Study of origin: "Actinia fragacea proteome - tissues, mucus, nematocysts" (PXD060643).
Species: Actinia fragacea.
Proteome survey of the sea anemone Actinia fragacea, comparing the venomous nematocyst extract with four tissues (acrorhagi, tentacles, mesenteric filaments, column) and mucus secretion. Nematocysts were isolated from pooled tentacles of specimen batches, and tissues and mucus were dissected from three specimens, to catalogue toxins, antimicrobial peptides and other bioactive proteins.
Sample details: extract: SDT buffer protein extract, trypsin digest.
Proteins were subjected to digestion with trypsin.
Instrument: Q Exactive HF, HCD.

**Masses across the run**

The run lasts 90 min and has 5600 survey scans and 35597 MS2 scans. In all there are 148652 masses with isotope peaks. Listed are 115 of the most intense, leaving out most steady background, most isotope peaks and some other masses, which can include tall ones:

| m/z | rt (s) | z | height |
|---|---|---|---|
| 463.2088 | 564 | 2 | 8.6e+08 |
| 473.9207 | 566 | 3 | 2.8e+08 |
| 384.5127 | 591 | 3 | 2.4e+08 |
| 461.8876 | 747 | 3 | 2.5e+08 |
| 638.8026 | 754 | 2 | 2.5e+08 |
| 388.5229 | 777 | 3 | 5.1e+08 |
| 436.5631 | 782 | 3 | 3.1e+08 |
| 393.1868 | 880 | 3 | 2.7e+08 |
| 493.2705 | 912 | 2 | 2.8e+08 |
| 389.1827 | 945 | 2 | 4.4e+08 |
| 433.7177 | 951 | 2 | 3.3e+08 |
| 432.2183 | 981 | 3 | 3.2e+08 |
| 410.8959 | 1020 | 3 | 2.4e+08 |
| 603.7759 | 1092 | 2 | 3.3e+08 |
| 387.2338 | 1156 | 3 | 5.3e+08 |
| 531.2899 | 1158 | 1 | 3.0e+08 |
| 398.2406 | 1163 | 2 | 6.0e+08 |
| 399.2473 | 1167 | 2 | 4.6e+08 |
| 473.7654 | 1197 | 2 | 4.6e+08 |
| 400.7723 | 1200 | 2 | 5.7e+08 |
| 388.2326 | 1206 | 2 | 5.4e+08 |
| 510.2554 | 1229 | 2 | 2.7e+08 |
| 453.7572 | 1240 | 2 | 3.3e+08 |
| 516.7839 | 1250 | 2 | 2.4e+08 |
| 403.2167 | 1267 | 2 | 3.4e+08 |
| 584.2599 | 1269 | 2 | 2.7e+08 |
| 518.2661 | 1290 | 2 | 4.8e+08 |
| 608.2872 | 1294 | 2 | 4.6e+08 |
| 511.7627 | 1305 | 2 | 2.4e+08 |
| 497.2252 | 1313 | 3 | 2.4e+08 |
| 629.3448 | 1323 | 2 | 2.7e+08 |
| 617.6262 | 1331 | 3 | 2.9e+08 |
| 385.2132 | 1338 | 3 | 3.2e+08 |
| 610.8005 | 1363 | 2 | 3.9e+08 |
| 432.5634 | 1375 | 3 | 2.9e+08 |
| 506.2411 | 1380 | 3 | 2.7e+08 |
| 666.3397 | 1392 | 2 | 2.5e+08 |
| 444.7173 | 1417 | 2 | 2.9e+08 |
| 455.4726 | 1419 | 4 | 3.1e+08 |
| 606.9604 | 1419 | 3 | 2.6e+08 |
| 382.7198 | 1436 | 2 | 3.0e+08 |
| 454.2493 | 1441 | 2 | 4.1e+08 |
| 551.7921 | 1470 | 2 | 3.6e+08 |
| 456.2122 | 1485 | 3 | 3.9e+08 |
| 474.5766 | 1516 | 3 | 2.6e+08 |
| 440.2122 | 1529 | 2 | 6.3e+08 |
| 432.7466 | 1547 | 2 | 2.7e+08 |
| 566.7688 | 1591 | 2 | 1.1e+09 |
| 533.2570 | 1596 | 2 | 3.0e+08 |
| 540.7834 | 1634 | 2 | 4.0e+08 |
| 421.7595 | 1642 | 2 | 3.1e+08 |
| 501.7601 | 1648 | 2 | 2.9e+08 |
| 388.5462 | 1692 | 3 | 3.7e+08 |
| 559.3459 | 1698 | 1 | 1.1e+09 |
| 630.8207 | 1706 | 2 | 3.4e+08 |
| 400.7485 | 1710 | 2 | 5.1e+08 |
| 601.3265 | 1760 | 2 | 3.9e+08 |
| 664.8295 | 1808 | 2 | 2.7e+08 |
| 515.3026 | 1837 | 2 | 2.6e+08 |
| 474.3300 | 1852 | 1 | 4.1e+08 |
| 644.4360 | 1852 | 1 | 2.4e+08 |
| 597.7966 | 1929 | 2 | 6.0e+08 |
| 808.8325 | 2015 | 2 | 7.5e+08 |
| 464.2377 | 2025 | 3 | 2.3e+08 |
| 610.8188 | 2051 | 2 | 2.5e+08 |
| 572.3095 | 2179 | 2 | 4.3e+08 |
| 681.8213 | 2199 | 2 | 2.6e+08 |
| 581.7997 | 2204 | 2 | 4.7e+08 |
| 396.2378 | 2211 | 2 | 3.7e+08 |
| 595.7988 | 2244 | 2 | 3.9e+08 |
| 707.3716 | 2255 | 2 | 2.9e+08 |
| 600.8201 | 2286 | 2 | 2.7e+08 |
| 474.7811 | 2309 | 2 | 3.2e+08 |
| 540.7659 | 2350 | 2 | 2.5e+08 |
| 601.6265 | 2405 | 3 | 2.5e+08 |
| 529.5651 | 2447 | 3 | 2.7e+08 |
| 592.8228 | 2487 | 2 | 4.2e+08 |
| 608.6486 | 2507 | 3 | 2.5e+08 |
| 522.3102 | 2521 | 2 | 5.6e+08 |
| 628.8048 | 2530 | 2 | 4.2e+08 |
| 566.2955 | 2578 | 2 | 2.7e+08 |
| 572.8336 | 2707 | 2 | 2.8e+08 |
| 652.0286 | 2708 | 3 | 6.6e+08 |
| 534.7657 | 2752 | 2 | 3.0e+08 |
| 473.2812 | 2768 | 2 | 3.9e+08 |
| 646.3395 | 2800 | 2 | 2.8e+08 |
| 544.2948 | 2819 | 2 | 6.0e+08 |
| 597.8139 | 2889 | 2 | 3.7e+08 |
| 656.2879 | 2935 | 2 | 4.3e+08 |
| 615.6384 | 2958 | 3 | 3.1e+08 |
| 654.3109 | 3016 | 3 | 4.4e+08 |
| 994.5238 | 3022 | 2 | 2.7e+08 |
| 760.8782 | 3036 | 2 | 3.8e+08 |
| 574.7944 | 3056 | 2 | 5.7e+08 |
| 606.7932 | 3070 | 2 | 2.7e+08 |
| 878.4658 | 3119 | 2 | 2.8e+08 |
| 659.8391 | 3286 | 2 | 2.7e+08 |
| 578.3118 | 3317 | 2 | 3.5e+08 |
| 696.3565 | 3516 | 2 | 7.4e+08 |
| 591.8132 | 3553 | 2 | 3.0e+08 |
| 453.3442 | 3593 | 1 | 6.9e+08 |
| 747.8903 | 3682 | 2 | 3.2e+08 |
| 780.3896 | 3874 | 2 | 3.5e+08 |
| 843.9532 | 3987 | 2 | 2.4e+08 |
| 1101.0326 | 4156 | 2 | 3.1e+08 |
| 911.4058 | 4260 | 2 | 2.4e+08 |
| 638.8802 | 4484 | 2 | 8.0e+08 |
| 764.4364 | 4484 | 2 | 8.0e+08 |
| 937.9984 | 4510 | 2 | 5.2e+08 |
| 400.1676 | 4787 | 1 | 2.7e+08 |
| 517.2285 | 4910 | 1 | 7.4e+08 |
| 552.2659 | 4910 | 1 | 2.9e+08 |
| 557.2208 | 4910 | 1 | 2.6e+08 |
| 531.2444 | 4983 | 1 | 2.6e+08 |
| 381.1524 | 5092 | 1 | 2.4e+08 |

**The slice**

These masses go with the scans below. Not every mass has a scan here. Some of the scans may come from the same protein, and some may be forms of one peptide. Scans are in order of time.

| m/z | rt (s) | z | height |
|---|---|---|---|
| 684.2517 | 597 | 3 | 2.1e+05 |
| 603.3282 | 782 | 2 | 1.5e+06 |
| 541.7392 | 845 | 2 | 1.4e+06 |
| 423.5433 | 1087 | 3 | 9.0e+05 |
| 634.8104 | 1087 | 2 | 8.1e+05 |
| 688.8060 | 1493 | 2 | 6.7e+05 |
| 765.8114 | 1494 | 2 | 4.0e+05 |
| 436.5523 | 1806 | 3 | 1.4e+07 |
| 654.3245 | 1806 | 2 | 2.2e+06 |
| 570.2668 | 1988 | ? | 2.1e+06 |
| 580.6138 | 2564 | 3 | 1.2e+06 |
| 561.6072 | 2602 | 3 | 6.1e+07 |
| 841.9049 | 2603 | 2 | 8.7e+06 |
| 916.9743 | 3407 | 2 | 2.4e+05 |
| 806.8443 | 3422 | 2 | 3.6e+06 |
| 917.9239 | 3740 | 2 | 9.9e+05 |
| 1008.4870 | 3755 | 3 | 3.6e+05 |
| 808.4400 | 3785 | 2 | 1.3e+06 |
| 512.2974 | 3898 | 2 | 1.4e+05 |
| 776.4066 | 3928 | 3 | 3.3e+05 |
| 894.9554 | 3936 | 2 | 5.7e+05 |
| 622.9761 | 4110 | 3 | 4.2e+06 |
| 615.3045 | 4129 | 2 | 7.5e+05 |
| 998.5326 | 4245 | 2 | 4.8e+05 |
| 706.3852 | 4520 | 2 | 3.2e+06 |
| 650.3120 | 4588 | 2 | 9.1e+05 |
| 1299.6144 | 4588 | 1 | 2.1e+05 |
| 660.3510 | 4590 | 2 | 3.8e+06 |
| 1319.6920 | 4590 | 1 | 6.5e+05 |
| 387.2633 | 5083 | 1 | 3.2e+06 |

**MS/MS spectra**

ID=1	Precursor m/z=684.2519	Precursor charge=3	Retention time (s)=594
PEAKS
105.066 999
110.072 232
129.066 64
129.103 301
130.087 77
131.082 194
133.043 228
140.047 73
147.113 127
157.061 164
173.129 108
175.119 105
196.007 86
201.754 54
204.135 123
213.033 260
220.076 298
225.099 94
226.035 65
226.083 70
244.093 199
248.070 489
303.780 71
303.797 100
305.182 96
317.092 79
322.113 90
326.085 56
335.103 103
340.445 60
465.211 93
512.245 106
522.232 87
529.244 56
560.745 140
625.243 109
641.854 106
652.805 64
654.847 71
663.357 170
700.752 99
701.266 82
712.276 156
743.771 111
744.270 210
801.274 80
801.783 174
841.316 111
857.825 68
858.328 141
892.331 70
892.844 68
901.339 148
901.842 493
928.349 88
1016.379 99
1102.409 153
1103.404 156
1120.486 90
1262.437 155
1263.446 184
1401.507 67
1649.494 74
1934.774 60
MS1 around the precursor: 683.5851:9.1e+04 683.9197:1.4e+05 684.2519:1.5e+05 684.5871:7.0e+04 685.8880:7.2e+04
Fragment ions: 901.84 is y16++ isotope, 248.07 is b2, 129.10 is y1-H2O, 220.08 is a2, 110.07 is immonium H, 133.04 is immonium C(cam), 744.27 is y13++ isotope, 1263.45 is y11 isotope, 1103.40 is b10-H2O, 712.28 is y6, 1262.44 is y11, 1102.41 is y10, 901.34 is y16++, 858.33 is y15++ isotope, 147.11 is y1, 204.14 is y2, 743.77 is y13++, 841.32 is y7, 625.24 is y5, 335.10 is b3, 305.18 is y3, 465.21 is y4, 928.35 is y8, 801.27 is y14++, 317.09 is b3-H2O, 130.09 is y1-NH3, 892.33 is y16-H2O++, 857.83 is y15++
Proposed peptide: SC[+57.0215]SIDSHC[+57.0215]SSSESC[+57.0215]C[+57.0215]TGK at M+2
Match probability: 0.90

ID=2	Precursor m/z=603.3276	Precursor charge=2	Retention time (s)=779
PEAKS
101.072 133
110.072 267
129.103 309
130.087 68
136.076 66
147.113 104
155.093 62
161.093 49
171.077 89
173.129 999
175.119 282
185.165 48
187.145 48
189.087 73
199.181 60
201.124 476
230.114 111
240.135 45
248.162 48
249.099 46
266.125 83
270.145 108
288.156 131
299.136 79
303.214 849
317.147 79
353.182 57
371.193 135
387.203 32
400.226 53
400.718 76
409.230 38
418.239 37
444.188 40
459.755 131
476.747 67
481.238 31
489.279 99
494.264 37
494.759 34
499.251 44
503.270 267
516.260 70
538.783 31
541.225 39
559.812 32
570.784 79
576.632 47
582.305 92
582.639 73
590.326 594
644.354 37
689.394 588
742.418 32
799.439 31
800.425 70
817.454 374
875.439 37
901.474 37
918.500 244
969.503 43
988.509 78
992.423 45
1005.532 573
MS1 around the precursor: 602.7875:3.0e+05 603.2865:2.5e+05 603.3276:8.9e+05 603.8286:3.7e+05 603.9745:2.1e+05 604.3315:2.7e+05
Fragment ions: -
Proposed peptide: unassigned

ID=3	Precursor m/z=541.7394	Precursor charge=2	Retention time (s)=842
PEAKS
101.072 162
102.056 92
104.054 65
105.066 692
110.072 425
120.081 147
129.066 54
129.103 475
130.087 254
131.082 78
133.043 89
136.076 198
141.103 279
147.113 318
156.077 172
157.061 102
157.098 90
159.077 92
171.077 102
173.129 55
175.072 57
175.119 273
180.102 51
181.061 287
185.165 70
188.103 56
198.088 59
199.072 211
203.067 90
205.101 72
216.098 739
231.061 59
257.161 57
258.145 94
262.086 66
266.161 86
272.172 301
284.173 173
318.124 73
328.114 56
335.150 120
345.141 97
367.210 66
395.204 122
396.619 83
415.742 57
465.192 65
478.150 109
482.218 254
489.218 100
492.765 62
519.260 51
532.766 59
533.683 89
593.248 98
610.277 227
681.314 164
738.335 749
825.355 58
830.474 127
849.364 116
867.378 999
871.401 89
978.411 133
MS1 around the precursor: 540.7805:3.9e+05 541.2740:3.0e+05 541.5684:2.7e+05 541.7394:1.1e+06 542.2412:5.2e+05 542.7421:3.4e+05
Fragment ions: 867.38 is y7, 738.34 is y6, 216.10 is b2, 175.12 is y1, 482.22 is y3, 610.28 is y4, 199.07 is b2-NH3, 681.31 is y5, 101.07 is immonium Q, 120.08 is immonium F, 978.41 is y8-NH3, 335.15 is y2, 849.36 is y7-H2O, 489.22 is y8-H2O++, 593.25 is y4-NH3, 345.14 is b3, 102.06 is immonium E, 133.04 is immonium C(cam), 318.12 is y2-NH3, 465.19 is y3-NH3, 198.09 is b2-H2O, 328.11 is b3-NH3, 188.10 is a2, 129.07 is int. GA
Proposed peptide: SQEGAQFC[+57.0215]R
Match probability: 0.99

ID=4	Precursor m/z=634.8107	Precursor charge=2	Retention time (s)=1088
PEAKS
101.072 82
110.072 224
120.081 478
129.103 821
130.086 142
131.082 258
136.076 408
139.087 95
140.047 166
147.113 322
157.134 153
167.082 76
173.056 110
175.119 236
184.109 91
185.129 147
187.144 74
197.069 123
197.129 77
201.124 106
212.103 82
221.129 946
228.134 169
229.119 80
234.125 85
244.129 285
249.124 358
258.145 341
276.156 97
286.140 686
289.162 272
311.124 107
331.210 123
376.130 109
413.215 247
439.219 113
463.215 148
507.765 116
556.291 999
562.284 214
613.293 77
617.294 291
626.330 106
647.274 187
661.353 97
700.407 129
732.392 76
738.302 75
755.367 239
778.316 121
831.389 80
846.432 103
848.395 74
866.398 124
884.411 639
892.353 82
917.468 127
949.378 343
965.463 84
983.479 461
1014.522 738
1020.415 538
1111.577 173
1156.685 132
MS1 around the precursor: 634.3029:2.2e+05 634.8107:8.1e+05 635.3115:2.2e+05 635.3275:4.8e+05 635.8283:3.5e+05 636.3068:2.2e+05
Fragment ions: 129.10 is y1-H2O, 286.14 is b3, 884.41 is y7, 983.48 is y8, 258.15 is a3, 147.11 is y1, 413.22 is y3, 755.37 is y6, 110.07 is immonium H, 130.09 is y1-NH3, 866.40 is y7-H2O, 173.06 is b2, 626.33 is y5, 276.16 is y2, 965.46 is y8-H2O
Proposed peptide: DGLVEENVHEK
Match probability: 0.99

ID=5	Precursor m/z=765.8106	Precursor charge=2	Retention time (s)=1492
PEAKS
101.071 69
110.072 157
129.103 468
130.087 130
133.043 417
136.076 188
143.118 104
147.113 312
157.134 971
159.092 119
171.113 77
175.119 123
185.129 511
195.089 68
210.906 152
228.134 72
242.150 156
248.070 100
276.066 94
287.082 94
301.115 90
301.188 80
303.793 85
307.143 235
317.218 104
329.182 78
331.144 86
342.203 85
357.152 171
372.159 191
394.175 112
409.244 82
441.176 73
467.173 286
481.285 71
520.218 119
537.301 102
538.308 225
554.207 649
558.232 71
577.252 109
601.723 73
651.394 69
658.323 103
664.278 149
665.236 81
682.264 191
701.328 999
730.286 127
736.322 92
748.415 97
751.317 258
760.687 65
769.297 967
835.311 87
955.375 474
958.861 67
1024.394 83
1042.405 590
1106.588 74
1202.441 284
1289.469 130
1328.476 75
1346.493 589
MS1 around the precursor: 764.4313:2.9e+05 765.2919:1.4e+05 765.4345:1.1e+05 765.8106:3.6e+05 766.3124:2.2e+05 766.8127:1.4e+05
Fragment ions: 157.13 is a2, 769.30 is y6, 554.21 is y4, 1042.41 is y8, 1346.49 is y11, 185.13 is b2, 955.38 is y7, 129.10 is y1-H2O, 133.04 is immonium C(cam), 147.11 is y1, 467.17 is y3, 1202.44 is y9, 307.14 is y2, 682.26 is y5, 242.15 is b3, 130.09 is y1-NH3, 1289.47 is y10, 730.29 is y12++, 159.09 is immonium W, 143.12 is int. LG-CO, 248.07 is int. SC[+57.0215], 1024.39 is y8-H2O, 665.24 is y5-NH3, 301.19 is a4, 329.18 is b4, 171.11 is int. LG, 1328.48 is y11-H2O, 601.72 is y9++, 558.23 is b6-H2O, 101.07 is immonium Q
Proposed peptide: ALGSC[+57.0215]SWSQSC[+57.0215]C[+57.0215]K
Match probability: 0.99

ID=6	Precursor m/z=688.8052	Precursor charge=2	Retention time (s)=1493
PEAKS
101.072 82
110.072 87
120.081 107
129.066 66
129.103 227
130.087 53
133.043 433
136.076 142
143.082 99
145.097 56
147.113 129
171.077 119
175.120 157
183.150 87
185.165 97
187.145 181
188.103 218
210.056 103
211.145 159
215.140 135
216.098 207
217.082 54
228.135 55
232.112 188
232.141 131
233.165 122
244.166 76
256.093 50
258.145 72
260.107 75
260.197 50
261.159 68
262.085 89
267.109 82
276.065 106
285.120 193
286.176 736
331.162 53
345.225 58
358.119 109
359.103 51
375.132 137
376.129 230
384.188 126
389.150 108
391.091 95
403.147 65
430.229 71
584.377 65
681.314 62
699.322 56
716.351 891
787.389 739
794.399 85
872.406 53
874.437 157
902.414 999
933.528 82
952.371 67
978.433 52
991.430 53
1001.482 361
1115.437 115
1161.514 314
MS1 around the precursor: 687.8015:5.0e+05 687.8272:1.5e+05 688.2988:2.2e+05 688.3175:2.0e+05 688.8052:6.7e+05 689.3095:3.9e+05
Fragment ions: 902.41 is y8, 716.35 is y6, 787.39 is y7, 133.04 is immonium C(cam), 1001.48 is y9, 1161.51 is y10, 376.13 is b3, 188.10 is a2, 216.10 is b2, 232.11 is int. C[+57.0215]V-CO, 175.12 is y1, 375.13 is int. C[+57.0215]VD, 232.14 is y2, 358.12 is b3-H2O, 262.09 is int. TC[+57.0215], 260.11 is int. C[+57.0215]V, 345.23 is y3, 699.32 is y6-NH3, 359.10 is b3-NH3
Proposed peptide: NTC[+57.0215]VDAPNC[+57.0215]LGR
Match probability: 0.99

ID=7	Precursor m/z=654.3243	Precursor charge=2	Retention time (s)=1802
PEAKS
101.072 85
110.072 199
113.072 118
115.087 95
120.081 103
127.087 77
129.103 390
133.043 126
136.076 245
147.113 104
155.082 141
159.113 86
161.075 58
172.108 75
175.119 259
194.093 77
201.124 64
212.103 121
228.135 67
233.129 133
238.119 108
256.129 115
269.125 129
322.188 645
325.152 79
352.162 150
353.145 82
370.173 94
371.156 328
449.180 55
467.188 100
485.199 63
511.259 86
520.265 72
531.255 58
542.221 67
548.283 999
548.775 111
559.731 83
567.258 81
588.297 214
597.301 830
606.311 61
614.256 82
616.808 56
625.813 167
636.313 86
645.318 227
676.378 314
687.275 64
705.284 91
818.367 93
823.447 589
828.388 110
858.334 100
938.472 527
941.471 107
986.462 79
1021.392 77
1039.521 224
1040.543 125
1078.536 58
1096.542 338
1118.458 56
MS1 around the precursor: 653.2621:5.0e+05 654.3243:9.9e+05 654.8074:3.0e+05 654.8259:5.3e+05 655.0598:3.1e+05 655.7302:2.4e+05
Fragment ions: 548.28 is y4, 597.30 is y10++, 322.19 is y2, 823.45 is y6, 938.47 is y7, 1096.54 is y9, 371.16 is int. PGTD, 676.38 is y5, 175.12 is y1, 645.32 is parent-H2O++, 1039.52 is y8, 588.30 is y10-H2O++, 625.81 is y11++, 352.16 is b5-H2O, 155.08 is int. GP, 269.13 is b4, 212.10 is b3, 256.13 is int. PGT, 548.78 is y9++, 238.12 is int. PGT-H2O, 120.08 is immonium F, 467.19 is b6-H2O, 370.17 is b5, 511.26 is y8-H2O++, 614.26 is b7-H2O, 986.46 is b10, 194.09 is b3-H2O, 127.09 is int. GP-CO, 520.27 is y8++, 485.20 is b6, 1078.54 is y9-H2O, 531.26 is y4-NH3, 616.81 is y11-H2O++
Proposed peptide: GGPGTDFKPEFR
Match probability: 0.99

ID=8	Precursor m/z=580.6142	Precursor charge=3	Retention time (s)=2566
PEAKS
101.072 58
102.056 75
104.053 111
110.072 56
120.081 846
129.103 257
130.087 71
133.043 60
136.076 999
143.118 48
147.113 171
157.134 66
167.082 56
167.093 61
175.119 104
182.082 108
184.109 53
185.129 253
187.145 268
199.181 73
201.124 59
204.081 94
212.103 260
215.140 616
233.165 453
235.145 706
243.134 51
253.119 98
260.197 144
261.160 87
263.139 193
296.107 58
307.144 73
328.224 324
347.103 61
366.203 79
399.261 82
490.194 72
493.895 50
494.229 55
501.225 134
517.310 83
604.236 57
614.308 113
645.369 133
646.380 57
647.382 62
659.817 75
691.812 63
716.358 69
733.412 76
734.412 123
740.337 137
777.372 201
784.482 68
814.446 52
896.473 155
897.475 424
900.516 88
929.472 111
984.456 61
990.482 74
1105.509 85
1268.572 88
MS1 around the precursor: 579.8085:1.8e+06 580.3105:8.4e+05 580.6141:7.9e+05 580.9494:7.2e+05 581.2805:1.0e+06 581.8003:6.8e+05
Fragment ions: 136.08 is immonium Y, 120.08 is immonium F, 233.17 is a2, 129.10 is y1-H2O, 777.37 is y5, 147.11 is y1, 740.34 is y11++, 501.23 is y3, 614.31 is y4, 1268.57 is y9, 261.16 is b2, 1105.51 is y8, 990.48 is y7, 307.14 is y2, 490.19 is int. PNYD, 130.09 is y1-NH3, 691.81 is y10++, 133.04 is immonium C(cam), 604.24 is int. PNYDN, 110.07 is immonium H, 494.23 is y11+++ isotope, 493.90 is y11+++
Proposed peptide: FLPNYDNVYLH[+57.0215]C[+57.0215]K
Match probability: 0.90

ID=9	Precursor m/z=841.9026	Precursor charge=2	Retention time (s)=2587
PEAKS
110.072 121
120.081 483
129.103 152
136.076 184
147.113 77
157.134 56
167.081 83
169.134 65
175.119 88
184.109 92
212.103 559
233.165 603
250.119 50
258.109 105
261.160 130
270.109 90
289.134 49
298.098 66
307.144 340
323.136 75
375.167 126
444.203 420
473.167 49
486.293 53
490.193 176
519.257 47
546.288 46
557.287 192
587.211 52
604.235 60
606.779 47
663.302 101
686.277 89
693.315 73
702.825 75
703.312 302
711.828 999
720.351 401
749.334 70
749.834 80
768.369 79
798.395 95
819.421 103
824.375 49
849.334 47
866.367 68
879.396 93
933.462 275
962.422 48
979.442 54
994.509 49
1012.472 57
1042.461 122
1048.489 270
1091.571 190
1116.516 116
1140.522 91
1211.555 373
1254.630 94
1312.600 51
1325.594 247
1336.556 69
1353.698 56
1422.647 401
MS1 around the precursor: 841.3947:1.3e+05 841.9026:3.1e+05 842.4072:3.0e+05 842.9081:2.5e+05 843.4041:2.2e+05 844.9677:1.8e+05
Compared with scan 8, the neutral mass is about 57.03 Da lighter. The peaks in common include that scan's b2, y1 and y2. Moved by the same mass: scan 8's y3 to 444.20, y4 to 557.29, y5 to 720.35, y7 to 933.46, y8 to 1048.49.
Fragment ions: 711.83 is y11++, 233.17 is a2, 212.10 is int. PN, 120.08 is immonium F, 444.20 is y3, 1422.65 is y11, 720.35 is y5, 1211.56 is y9, 307.14 is y2, 933.46 is y7, 1048.49 is y8, 1325.59 is y10, 557.29 is y4, 136.08 is immonium Y, 490.19 is int. PNYD, 129.10 is y1-H2O, 261.16 is b2, 375.17 is int. PNY, 110.07 is immonium H, 819.42 is y6, 663.30 is y10++, 184.11 is int. PN-CO, 768.37 is y12++, 147.11 is y1, 702.83 is y11-H2O++, 298.10 is int. HC[+57.0215], 604.24 is int. PNYDN, 289.13 is y2-H2O
Proposed peptide: FLPNYDNVYLHC[+57.0215]K
Match probability: 0.99

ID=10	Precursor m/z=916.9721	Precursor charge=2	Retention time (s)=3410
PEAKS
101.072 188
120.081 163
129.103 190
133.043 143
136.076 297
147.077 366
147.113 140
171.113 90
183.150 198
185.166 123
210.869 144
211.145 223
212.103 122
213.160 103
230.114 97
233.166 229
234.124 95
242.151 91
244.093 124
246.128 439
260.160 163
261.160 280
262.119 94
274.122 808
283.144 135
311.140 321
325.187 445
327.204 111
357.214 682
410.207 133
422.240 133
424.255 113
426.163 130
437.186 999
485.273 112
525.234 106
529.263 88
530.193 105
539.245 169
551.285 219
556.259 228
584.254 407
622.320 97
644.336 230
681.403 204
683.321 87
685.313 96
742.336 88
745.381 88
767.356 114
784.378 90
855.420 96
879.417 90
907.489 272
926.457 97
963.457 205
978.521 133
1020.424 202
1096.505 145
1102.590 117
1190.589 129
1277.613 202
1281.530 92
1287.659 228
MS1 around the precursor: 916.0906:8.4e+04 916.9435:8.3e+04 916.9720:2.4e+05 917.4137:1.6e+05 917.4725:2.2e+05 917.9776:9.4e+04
Fragment ions: 357.21 is y3, 147.08 is y1, 907.49 is y8, 101.07 is immonium Q, 260.16 is y2, 978.52 is y9, 767.36 is b8-NH3, 485.27 is y4, 926.46 is b10, 855.42 is b9, 685.31 is b7, 242.15 is y2-H2O, 784.38 is b8
Proposed peptide: LANDAEAVAAPEPVQPLQ
Match probability: 0.99

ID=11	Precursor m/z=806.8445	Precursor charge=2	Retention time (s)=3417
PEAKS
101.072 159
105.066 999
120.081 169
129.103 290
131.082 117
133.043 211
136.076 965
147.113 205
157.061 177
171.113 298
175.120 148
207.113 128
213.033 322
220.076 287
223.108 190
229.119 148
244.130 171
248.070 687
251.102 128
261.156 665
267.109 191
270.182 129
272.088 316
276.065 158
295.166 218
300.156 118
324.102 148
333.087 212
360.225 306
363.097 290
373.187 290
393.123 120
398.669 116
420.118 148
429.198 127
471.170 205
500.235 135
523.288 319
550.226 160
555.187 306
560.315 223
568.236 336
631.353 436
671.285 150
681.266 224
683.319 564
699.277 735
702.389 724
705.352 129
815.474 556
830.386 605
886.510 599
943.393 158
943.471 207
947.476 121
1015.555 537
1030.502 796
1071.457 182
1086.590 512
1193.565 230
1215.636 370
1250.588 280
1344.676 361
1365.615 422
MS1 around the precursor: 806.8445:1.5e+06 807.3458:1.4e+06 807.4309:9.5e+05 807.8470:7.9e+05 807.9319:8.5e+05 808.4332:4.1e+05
Fragment ions: 136.08 is immonium Y, 699.28 is b6, 568.24 is b5, 681.27 is b6-H2O, 295.17 is y2, 133.04 is immonium C(cam), 267.11 is b2, 1071.46 is b9, 120.08 is immonium F, 550.23 is b5-H2O, 101.07 is immonium Q, 943.39 is b8, 671.29 is a6, 398.67 is b7++
Proposed peptide: EHTAEMPFQC[+57.0215]SYL
Match probability: 0.95

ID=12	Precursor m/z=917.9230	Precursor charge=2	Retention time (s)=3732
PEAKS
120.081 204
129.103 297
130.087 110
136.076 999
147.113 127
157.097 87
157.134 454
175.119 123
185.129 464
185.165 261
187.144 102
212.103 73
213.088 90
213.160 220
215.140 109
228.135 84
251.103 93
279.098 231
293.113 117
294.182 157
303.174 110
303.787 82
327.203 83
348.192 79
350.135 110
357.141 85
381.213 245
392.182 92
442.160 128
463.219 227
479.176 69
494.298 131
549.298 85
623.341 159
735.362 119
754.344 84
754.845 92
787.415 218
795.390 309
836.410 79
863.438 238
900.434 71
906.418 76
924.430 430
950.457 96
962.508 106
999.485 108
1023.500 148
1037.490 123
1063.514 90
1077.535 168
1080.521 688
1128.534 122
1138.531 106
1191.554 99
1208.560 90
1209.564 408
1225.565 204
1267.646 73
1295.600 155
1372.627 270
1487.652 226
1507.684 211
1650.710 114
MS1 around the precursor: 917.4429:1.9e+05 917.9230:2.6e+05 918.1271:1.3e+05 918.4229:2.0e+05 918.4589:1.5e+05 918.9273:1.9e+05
Fragment ions: 136.08 is immonium Y, 1080.52 is y10, 185.13 is b2, 157.13 is a2, 924.43 is y8, 1209.56 is y11, 795.39 is y7, 129.10 is y1-H2O, 1372.63 is y12, 381.21 is y3, 279.10 is int. YD, 463.22 is b4, 1487.65 is y13, 120.08 is immonium F, 623.34 is y5, 294.18 is y2, 1023.50 is y9, 494.30 is y4, 442.16 is int. YDY, 147.11 is y1, 293.11 is int. YE, 1650.71 is y14, 130.09 is y1-NH3, 350.14 is int. YEG, 1191.55 is y11-H2O, 251.10 is int. YD-CO, 392.18 is int. LYD, 157.10 is int. GV, 348.19 is b3, 906.42 is y8-H2O
Proposed peptide: ALYDYEGVEGDELSFK
Match probability: 0.99

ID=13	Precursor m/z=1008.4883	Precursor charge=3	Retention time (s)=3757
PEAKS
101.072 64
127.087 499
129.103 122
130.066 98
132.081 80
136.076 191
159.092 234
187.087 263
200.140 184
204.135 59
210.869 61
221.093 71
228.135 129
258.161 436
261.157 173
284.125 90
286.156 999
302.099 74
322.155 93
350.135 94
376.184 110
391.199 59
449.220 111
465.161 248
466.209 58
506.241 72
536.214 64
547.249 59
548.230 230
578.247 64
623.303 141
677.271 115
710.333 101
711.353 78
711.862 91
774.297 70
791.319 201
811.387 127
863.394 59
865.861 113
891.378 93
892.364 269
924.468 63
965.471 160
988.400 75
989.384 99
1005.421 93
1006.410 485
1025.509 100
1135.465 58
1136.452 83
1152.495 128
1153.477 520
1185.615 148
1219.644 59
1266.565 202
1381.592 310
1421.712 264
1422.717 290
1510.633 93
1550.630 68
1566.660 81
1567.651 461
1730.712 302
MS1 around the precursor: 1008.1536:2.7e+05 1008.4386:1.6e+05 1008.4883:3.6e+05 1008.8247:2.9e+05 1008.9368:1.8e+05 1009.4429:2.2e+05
Fragment ions: 1422.72 is y13 isotope, 1421.71 is y13, 159.09 is immonium W, 136.08 is immonium Y, 200.14 is a2, 965.47 is y26+++, 623.30 is y5, 228.14 is b2, 811.39 is y7, 129.10 is y1-H2O, 710.33 is y6, 1025.51 is y9, 711.35 is y13++, 101.07 is a1, 924.47 is y8
Proposed peptide: QVWSVSGN[+0.9840]KGDQWQPGELTITSPTDYK at M+1
Match probability: 0.45
Runners-up: QVWSVSGNKGDQWQ[+0.9840]PGELTITSPTDYK at M+1, probability 0.20; QVWSVSGNKGDQ[+0.9840]WQPGELTITSPTDYK at M+1, probability 0.15; anything else, probability 0.20

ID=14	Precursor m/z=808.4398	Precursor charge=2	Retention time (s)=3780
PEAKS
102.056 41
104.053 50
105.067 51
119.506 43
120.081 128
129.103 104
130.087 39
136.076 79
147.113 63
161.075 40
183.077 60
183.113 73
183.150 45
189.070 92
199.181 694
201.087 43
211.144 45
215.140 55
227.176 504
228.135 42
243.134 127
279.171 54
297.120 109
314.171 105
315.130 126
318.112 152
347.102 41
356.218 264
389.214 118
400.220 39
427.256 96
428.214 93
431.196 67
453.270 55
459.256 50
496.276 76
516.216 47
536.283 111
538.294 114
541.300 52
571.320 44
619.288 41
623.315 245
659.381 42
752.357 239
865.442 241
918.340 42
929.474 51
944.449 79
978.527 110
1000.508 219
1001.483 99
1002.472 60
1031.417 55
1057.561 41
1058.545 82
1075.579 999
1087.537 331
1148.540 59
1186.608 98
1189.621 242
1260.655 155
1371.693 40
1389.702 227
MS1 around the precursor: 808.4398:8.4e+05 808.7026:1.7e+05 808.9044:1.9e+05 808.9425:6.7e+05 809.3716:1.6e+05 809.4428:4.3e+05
Fragment ions: 1075.58 is y10, 199.18 is a2, 227.18 is b2, 356.22 is b3, 623.32 is y6, 1189.62 is y11, 865.44 is y8, 752.36 is y7, 1389.70 is y13, 1260.66 is y12, 120.08 is immonium F, 243.13 is int. IE, 315.13 is int. EAN, 389.21 is y4, 538.29 is y10++, 536.28 is y5, 978.53 is y9, 297.12 is int. EAN-H2O, 314.17 is int. IEA, 129.10 is y1-H2O, 427.26 is b4, 428.21 is int. IEAN, 1058.55 is y10-NH3, 147.11 is y1, 183.08 is int. EA-H2O, 453.27 is int. PLLE, 215.14 is int. IE-CO, 541.30 is b5, 183.15 is int. PL-CO, 211.14 is int. PL, 201.09 is int. EA, 1057.56 is y10-H2O, 102.06 is immonium E, 1371.69 is y13-H2O, 130.09 is y1-NH3
Proposed peptide: IIEANPLLESFGNAK
Match probability: 0.99

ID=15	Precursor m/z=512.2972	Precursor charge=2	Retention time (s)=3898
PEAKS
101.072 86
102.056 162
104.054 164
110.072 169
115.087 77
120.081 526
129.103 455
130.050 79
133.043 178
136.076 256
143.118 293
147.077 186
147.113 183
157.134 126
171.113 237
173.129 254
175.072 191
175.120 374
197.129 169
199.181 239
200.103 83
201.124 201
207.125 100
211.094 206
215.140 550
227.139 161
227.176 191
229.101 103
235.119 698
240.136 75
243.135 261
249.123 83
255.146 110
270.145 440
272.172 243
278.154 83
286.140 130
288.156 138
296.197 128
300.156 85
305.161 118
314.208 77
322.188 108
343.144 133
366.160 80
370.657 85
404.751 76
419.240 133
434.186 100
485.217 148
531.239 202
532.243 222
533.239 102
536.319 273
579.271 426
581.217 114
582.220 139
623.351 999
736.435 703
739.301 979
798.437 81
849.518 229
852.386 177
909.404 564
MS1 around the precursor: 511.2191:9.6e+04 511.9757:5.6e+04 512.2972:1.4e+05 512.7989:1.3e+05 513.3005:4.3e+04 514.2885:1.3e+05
Fragment ions: 623.35 is y5, 736.44 is y6, 120.08 is immonium F, 270.15 is b3-H2O, 175.12 is y1, 536.32 is y4, 849.52 is y7, 175.07 is b2, 147.08 is a2, 288.16 is b3, 296.20 is int. SLL-H2O, 305.16 is y2-NH3, 322.19 is y2, 314.21 is int. SLL
Proposed peptide: SSLLSTLFR
Match probability: 0.99

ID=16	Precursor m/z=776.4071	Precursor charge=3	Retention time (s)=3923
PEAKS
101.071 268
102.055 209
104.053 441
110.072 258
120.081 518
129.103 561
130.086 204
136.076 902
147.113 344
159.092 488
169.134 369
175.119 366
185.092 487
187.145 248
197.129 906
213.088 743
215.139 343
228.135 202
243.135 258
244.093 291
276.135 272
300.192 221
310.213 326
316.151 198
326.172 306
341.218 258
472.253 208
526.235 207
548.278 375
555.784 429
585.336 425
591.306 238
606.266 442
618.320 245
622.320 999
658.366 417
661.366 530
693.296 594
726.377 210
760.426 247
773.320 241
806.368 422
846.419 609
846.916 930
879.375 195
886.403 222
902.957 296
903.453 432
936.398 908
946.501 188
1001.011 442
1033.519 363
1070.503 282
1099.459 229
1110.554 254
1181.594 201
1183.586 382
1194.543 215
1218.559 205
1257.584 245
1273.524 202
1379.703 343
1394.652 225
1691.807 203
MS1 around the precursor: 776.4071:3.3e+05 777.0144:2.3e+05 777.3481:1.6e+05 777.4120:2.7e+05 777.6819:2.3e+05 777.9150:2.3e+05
Fragment ions: 661.37 is y6, 104.05 is immonium M, 555.78 is b10++, 585.34 is b5, 548.28 is y5, 175.12 is y1, 1033.52 is y10, 1110.55 is b10, 760.43 is y7, 591.31 is b11++, 102.06 is immonium E, 472.25 is b4, 1181.59 is b11, 946.50 is y9
Proposed peptide: VRSEIPPAMEALSDAVITSNAR
Match probability: 0.90
Further peaks fit a co-eluting peptide: LEDSPC[+57.0215]ALVASSYGWSGNMER (3+), giving 243.14 is b2, 606.27 is y5, 693.30 is y6, 879.38 is y7, 886.40 is b8, 936.40 is y8, 1099.46 is y9, 1273.52 is y11

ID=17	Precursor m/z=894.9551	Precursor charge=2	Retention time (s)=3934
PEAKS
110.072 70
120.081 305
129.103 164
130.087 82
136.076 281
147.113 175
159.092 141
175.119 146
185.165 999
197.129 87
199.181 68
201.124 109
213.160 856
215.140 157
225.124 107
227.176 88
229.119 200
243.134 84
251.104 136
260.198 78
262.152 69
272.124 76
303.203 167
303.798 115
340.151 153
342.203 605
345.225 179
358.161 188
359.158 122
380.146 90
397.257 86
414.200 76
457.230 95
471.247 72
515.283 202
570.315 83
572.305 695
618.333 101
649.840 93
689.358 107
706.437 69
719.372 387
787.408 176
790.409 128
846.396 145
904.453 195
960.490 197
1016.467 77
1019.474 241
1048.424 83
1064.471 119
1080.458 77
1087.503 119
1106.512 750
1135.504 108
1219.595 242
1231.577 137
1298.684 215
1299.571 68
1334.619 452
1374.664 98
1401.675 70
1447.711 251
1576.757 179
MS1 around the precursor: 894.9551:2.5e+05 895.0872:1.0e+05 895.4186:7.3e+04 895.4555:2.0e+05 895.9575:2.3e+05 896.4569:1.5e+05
Fragment ions: 185.17 is a2, 213.16 is b2, 1106.51 is y11, 572.31 is y6, 342.20 is b3, 1334.62 is y13, 719.37 is y7, 120.08 is immonium F, 1447.71 is y14, 1219.60 is y12, 1019.47 is y10, 515.28 is y5, 229.12 is int. VE, 904.45 is y9, 358.16 is int. ELD, 1576.76 is y15, 147.11 is y1, 303.20 is y3, 129.10 is y1-H2O, 215.14 is int. EL-CO, 340.15 is int. ELD-H2O, 790.41 is y8, 201.12 is int. LS, 225.12 is int. EL-H2O, 457.23 is int. VELD, 243.13 is int. EL, 570.32 is b5, 130.09 is y1-NH3, 272.12 is int. DGV, 471.25 is int. ELDL
Proposed peptide: LVELDLSDNAFGPDGVK
Match probability: 0.99

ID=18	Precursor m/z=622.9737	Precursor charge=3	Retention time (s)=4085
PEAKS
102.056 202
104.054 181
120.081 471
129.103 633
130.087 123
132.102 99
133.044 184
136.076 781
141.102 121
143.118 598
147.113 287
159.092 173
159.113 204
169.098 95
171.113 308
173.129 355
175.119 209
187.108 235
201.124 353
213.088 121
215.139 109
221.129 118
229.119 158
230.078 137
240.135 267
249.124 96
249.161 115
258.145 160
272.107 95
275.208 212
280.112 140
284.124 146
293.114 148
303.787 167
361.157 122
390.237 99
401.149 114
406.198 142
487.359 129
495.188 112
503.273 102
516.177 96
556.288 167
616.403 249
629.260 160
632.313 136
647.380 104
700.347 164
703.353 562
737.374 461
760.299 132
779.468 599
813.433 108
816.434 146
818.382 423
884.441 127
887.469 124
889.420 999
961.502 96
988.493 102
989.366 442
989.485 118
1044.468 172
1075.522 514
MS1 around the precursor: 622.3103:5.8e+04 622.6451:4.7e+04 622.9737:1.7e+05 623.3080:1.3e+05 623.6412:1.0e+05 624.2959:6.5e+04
Fragment ions: 136.08 is immonium Y, 129.10 is y1-H2O, 779.47 is y6, 989.37 is b8, 147.11 is y1, 616.40 is y5, 275.21 is y2, 102.06 is immonium E, 104.05 is immonium M, 629.26 is b5, 406.20 is int. YEL, 760.30 is b6, 487.36 is y4, 130.09 is y1-NH3, 401.15 is b3, 495.19 is b8++, 390.24 is y6++, 516.18 is b4, 272.11 is b2
Proposed peptide: C[+39.9949]KEDLMNDVYELVKK
Match probability: 0.75
Runners-up: anything else, probability 0.25

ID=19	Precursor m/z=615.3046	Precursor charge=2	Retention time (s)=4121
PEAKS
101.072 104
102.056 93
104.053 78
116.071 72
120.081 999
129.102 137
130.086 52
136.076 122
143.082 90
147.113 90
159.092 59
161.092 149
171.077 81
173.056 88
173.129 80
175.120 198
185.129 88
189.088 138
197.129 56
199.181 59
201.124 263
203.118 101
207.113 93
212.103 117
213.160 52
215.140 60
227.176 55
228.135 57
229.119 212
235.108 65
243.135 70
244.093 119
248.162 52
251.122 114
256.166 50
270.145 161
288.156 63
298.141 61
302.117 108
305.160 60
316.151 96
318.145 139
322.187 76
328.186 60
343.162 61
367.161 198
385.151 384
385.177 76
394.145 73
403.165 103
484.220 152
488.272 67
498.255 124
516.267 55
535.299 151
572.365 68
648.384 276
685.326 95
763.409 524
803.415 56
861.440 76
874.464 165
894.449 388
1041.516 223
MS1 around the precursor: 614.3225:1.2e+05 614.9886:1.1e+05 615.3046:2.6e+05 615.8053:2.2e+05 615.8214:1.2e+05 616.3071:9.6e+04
Fragment ions: 120.08 is immonium F, 763.41 is y6, 894.45 is y7, 648.38 is y5, 201.12 is int. DL-CO, 1041.52 is y8, 229.12 is int. DL, 175.12 is y1, 535.30 is y4, 161.09 is a2, 318.15 is b3-H2O, 189.09 is b2, 207.11 is int. SF-CO, 171.08 is b2-H2O, 104.05 is immonium M, 322.19 is y2, 394.15 is int. FMD, 235.11 is int. SF, 343.16 is int. DLN, 305.16 is y2-NH3, 228.14 is int. LN
Proposed peptide: TSFMDLNVFR
Match probability: 0.99

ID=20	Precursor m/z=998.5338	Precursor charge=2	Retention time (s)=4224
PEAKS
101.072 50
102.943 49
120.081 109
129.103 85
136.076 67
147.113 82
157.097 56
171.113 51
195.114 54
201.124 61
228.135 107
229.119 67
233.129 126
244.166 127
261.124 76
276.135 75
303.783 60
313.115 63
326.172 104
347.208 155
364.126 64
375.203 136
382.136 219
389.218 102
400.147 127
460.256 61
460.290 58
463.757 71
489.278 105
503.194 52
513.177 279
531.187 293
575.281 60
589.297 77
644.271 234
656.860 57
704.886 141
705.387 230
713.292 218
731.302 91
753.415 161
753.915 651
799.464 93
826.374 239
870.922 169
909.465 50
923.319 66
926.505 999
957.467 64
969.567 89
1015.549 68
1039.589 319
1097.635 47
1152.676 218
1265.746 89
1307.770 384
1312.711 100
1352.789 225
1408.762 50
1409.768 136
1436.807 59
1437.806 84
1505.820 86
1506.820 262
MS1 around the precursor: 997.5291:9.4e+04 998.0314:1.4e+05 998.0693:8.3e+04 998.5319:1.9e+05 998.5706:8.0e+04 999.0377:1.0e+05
Fragment ions: 926.51 is y8, 1039.59 is y9, 531.19 is b6, 513.18 is b6-H2O, 826.37 is b9-H2O, 644.27 is b7, 1352.79 is y12, 382.14 is b5-H2O, 713.29 is b8-H2O, 1152.68 is y10, 400.15 is b5, 228.14 is int. QV, 489.28 is y4, 731.30 is b8, 1265.75 is y11, 957.47 is b10, 313.12 is b4, 201.12 is int. IS, 195.11 is int. PP, 503.19 is a6, 101.07 is immonium Q
Proposed peptide: GN[-17.0265]GTSMISLIIPPKDQVSR
Match probability: 0.70
Runners-up: anything else, probability 0.30

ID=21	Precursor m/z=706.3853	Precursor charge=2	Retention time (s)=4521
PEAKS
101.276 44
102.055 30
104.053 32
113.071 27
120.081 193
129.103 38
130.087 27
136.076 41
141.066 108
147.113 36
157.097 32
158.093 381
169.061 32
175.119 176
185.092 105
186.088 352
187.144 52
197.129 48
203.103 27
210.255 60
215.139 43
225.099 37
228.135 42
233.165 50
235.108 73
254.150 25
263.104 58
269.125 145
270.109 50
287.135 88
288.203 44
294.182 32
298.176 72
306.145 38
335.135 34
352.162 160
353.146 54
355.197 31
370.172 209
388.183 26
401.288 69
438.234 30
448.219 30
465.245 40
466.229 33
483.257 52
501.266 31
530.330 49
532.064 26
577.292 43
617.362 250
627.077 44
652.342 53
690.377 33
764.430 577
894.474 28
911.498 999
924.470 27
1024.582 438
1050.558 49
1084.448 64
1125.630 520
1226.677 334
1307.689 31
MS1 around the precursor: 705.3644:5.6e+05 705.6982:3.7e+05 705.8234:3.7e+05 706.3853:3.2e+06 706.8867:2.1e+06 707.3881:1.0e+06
Fragment ions: 911.50 is y7, 764.43 is y6, 1125.63 is y9, 1024.58 is y8, 158.09 is a2, 186.09 is b2, 1226.68 is y10, 617.36 is y5, 370.17 is b4-H2O, 120.08 is immonium F, 175.12 is y1, 269.13 is b3-H2O, 185.09 is int. TT-H2O, 287.14 is b3, 235.11 is int. FS, 401.29 is y3, 483.26 is b5-H2O, 187.14 is int. TL-CO, 270.11 is b3-NH3, 530.33 is y4, 197.13 is int. TL-H2O, 288.20 is y2, 215.14 is int. TL, 169.06 is b2-NH3, 501.27 is b5, 102.06 is immonium E, 894.47 is y7-NH3, 203.10 is int. TT, 388.18 is b4
Proposed peptide: NATTLFFSELLR
Match probability: 0.99

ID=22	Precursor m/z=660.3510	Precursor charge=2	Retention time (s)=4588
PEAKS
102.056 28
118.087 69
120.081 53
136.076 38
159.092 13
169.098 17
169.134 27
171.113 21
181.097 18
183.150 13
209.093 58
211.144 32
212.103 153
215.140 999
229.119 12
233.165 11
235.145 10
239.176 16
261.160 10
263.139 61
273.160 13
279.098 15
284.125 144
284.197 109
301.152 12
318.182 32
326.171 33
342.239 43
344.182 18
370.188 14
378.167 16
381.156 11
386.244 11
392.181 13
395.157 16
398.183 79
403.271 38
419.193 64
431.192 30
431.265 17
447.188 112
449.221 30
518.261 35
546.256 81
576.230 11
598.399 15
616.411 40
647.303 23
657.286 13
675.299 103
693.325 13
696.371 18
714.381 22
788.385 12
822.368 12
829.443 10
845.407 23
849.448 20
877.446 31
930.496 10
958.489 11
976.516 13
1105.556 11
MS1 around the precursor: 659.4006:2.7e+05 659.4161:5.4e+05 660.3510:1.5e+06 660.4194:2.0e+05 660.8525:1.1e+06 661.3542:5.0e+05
Fragment ions: 215.14 is y2, 284.13 is int. PAD, 447.19 is int. PADY, 284.20 is b3, 675.30 is int. PADYVE, 546.26 is int. PADYV, 118.09 is y1, 263.14 is int. YV, 120.08 is immonium F, 403.27 is a4, 136.08 is immonium Y, 326.17 is y3-H2O, 318.18 is int. GLF, 877.45 is b8, 431.19 is int. FPAD, 102.06 is immonium E, 714.38 is b7, 171.11 is b2, 849.45 is a8, 696.37 is b7-H2O, 344.18 is y3, 431.27 is b4, 169.10 is int. PA, 378.17 is int. DYV, 279.10 is int. DY, 976.52 is b9, 392.18 is int. YVE, 229.12 is int. VE, 1105.56 is b10, 233.17 is int. LF-CO, 235.15 is int. YV-CO, 261.16 is int. LF
Proposed peptide: LGLFPADYVEPV
Match probability: 0.99

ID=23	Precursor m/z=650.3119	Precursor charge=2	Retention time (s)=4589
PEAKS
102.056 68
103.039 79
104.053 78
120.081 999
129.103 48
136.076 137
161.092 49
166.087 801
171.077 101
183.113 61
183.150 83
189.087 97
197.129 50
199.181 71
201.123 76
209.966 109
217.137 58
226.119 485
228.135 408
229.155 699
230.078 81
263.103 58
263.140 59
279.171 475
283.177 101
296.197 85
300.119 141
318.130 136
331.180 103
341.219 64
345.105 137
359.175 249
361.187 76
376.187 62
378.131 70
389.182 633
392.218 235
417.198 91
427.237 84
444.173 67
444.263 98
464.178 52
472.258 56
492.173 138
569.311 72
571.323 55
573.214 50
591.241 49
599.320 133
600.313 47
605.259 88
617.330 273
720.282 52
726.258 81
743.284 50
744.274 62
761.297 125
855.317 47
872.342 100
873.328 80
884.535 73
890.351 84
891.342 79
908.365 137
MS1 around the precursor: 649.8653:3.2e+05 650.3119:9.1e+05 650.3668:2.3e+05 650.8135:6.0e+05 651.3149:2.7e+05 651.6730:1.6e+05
Fragment ions: 120.08 is immonium F, 166.09 is y1, 279.17 is y2, 300.12 is b3-H2O, 492.17 is int. NDDF, 908.37 is b8, 345.11 is int. NDD, 318.13 is b3, 761.30 is b7, 171.08 is b2-H2O, 189.09 is b2, 417.20 is b4, 890.35 is b8-H2O, 891.34 is b8-NH3, 378.13 is int. DDF, 102.06 is immonium E, 444.17 is int. VNDD, 744.27 is b7-NH3, 376.19 is int. DFI, 743.28 is b7-H2O, 161.09 is a2
Proposed peptide: STEVNDDFIIF
Match probability: 0.99

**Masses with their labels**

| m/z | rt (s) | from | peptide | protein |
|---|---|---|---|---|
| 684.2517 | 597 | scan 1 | SC[+57.0215]SIDSHC[+57.0215]SSSESC[+57.0215]C[+57.0215]TGK at M+2 | Tenascin-like (A0A6P8HC40) |
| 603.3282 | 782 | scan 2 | unknown | - |
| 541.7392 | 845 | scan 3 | SQEGAQFC[+57.0215]R | Eukaryotic peptide chain release factor subunit 1 (A0A6P8ITB5) |
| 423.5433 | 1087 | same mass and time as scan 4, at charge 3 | DGLVEENVHEK | Metalloendopeptidase (A0A6P8HAS9) |
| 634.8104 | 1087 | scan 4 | DGLVEENVHEK | Metalloendopeptidase (A0A6P8HAS9) |
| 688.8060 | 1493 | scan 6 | NTC[+57.0215]VDAPNC[+57.0215]LGR | Tenascin-like (A0A6P8HC40) |
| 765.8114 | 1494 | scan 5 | ALGSC[+57.0215]SWSQSC[+57.0215]C[+57.0215]K | Tenascin-like (A0A6P8HC40) |
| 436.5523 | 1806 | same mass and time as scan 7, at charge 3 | GGPGTDFKPEFR | 40S ribosomal protein S10-like (A0A6P8J0E9) |
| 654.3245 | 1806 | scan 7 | GGPGTDFKPEFR | 40S ribosomal protein S10-like (A0A6P8J0E9) |
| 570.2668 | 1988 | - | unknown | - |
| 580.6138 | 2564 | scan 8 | FLPNYDNVYLH[+57.0215]C[+57.0215]K | ZP domain-containing protein-like (A0A6P8IIX3) |
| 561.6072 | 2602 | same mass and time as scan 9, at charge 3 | FLPNYDNVYLHC[+57.0215]K | ZP domain-containing protein-like (A0A6P8IIX3) |
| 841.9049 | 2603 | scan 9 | FLPNYDNVYLHC[+57.0215]K | ZP domain-containing protein-like (A0A6P8IIX3) |
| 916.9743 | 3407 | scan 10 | LANDAEAVAAPEPVQPLQ | Unconventional myosin-VI-like isoform X1 (A0A6P8J413) |
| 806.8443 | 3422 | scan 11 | EHTAEMPFQC[+57.0215]SYL | ZP domain-containing protein-like (A0A6P8IIX3) |
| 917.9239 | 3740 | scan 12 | ALYDYEGVEGDELSFK | Protein kinase C and casein kinase substrate in neurons protein 2-like (A0A6P8J4J8) |
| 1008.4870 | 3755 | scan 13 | QVWSVSGN[+0.9840]KGDQWQPGELTITSPTDYK at M+1 (uncertain) | Metalloendopeptidase (A0A6P8HAS9) |
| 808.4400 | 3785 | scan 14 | IIEANPLLESFGNAK | Unconventional myosin-VI-like isoform X1 (A0A6P8J413) |
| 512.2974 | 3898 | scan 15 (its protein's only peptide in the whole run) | SSLLSTLFR | Multidrug resistance-associated protein 4-like isoform X1 (A0A6P8HI35) (rests on one peptide) |
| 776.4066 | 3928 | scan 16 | VRSEIPPAMEALSDAVITSNAR | Ran GTPase-activating protein 1-like (A0A6P8HWP3) |
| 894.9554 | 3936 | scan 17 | LVELDLSDNAFGPDGVK | Ran GTPase-activating protein 1-like (A0A6P8HWP3) |
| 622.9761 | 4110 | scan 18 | C[+39.9949]KEDLMNDVYELVKK (uncertain) | Protein kinase C and casein kinase substrate in neurons protein 2-like (A0A6P8J4J8), if the peptide is right |
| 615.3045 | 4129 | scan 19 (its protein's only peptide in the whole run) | TSFMDLNVFR | Steroid hormone receptor ERR2-like (A0A6P8I7Y4) (rests on one peptide) |
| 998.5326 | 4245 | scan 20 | GN[-17.0265]GTSMISLIIPPKDQVSR (uncertain) | Eukaryotic peptide chain release factor subunit 1 (A0A6P8ITB5), if the peptide is right |
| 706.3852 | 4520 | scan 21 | NATTLFFSELLR | NADH-ubiquinone oxidoreductase subunit 8-like (A0A6P8HC32) |
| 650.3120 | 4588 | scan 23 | STEVNDDFIIF | ZP domain-containing protein-like (A0A6P8IIX3) |
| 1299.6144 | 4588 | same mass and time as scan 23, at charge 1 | STEVNDDFIIF | ZP domain-containing protein-like (A0A6P8IIX3) |
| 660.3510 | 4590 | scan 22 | LGLFPADYVEPV | Protein kinase C and casein kinase substrate in neurons protein 2-like (A0A6P8J4J8) |
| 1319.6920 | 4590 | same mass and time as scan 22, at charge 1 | LGLFPADYVEPV | Protein kinase C and casein kinase substrate in neurons protein 2-like (A0A6P8J4J8) |
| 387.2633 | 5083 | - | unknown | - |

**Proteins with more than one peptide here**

- Scans 1, 5 and 6: 3 peptides of Tenascin-like (LOC116291011, A0A6P8HC40, Actinia tenebrosa). These scans cover residues 27-69 of its 265 residues.
- Scans 4 and 13: 2 peptides of Metalloendopeptidase (LOC116287250, A0A6P8HAS9, Actinia tenebrosa). These scans cover residues 30-40 and 511-537 of its 659 residues.
- Scans 8, 9, 11 and 23: 3 peptides of ZP domain-containing protein-like (LOC116301744, A0A6P8IIX3, Actinia tenebrosa). These scans cover residues 76-86, 128-140 and 259-271 of its 379 residues.
- Scans 10 and 14: 2 peptides of Unconventional myosin-VI-like isoform X1 (LOC116306798, A0A6P8J413, Actinia tenebrosa). These scans cover residues 184-198 and 1018-1035 of its 1242 residues.
- Scans 12 and 22: 2 peptides of Protein kinase C and casein kinase substrate in neurons protein 2-like (LOC116306920, A0A6P8J4J8, Actinia tenebrosa). These scans cover residues 400-415 and 440-451 of its 451 residues. Scan 18 may belong here too.
- Scans 16 and 17: 2 peptides of Ran GTPase-activating protein 1-like (LOC116293752, A0A6P8HWP3, Actinia tenebrosa). These scans cover residues 101-139 of its 592 residues.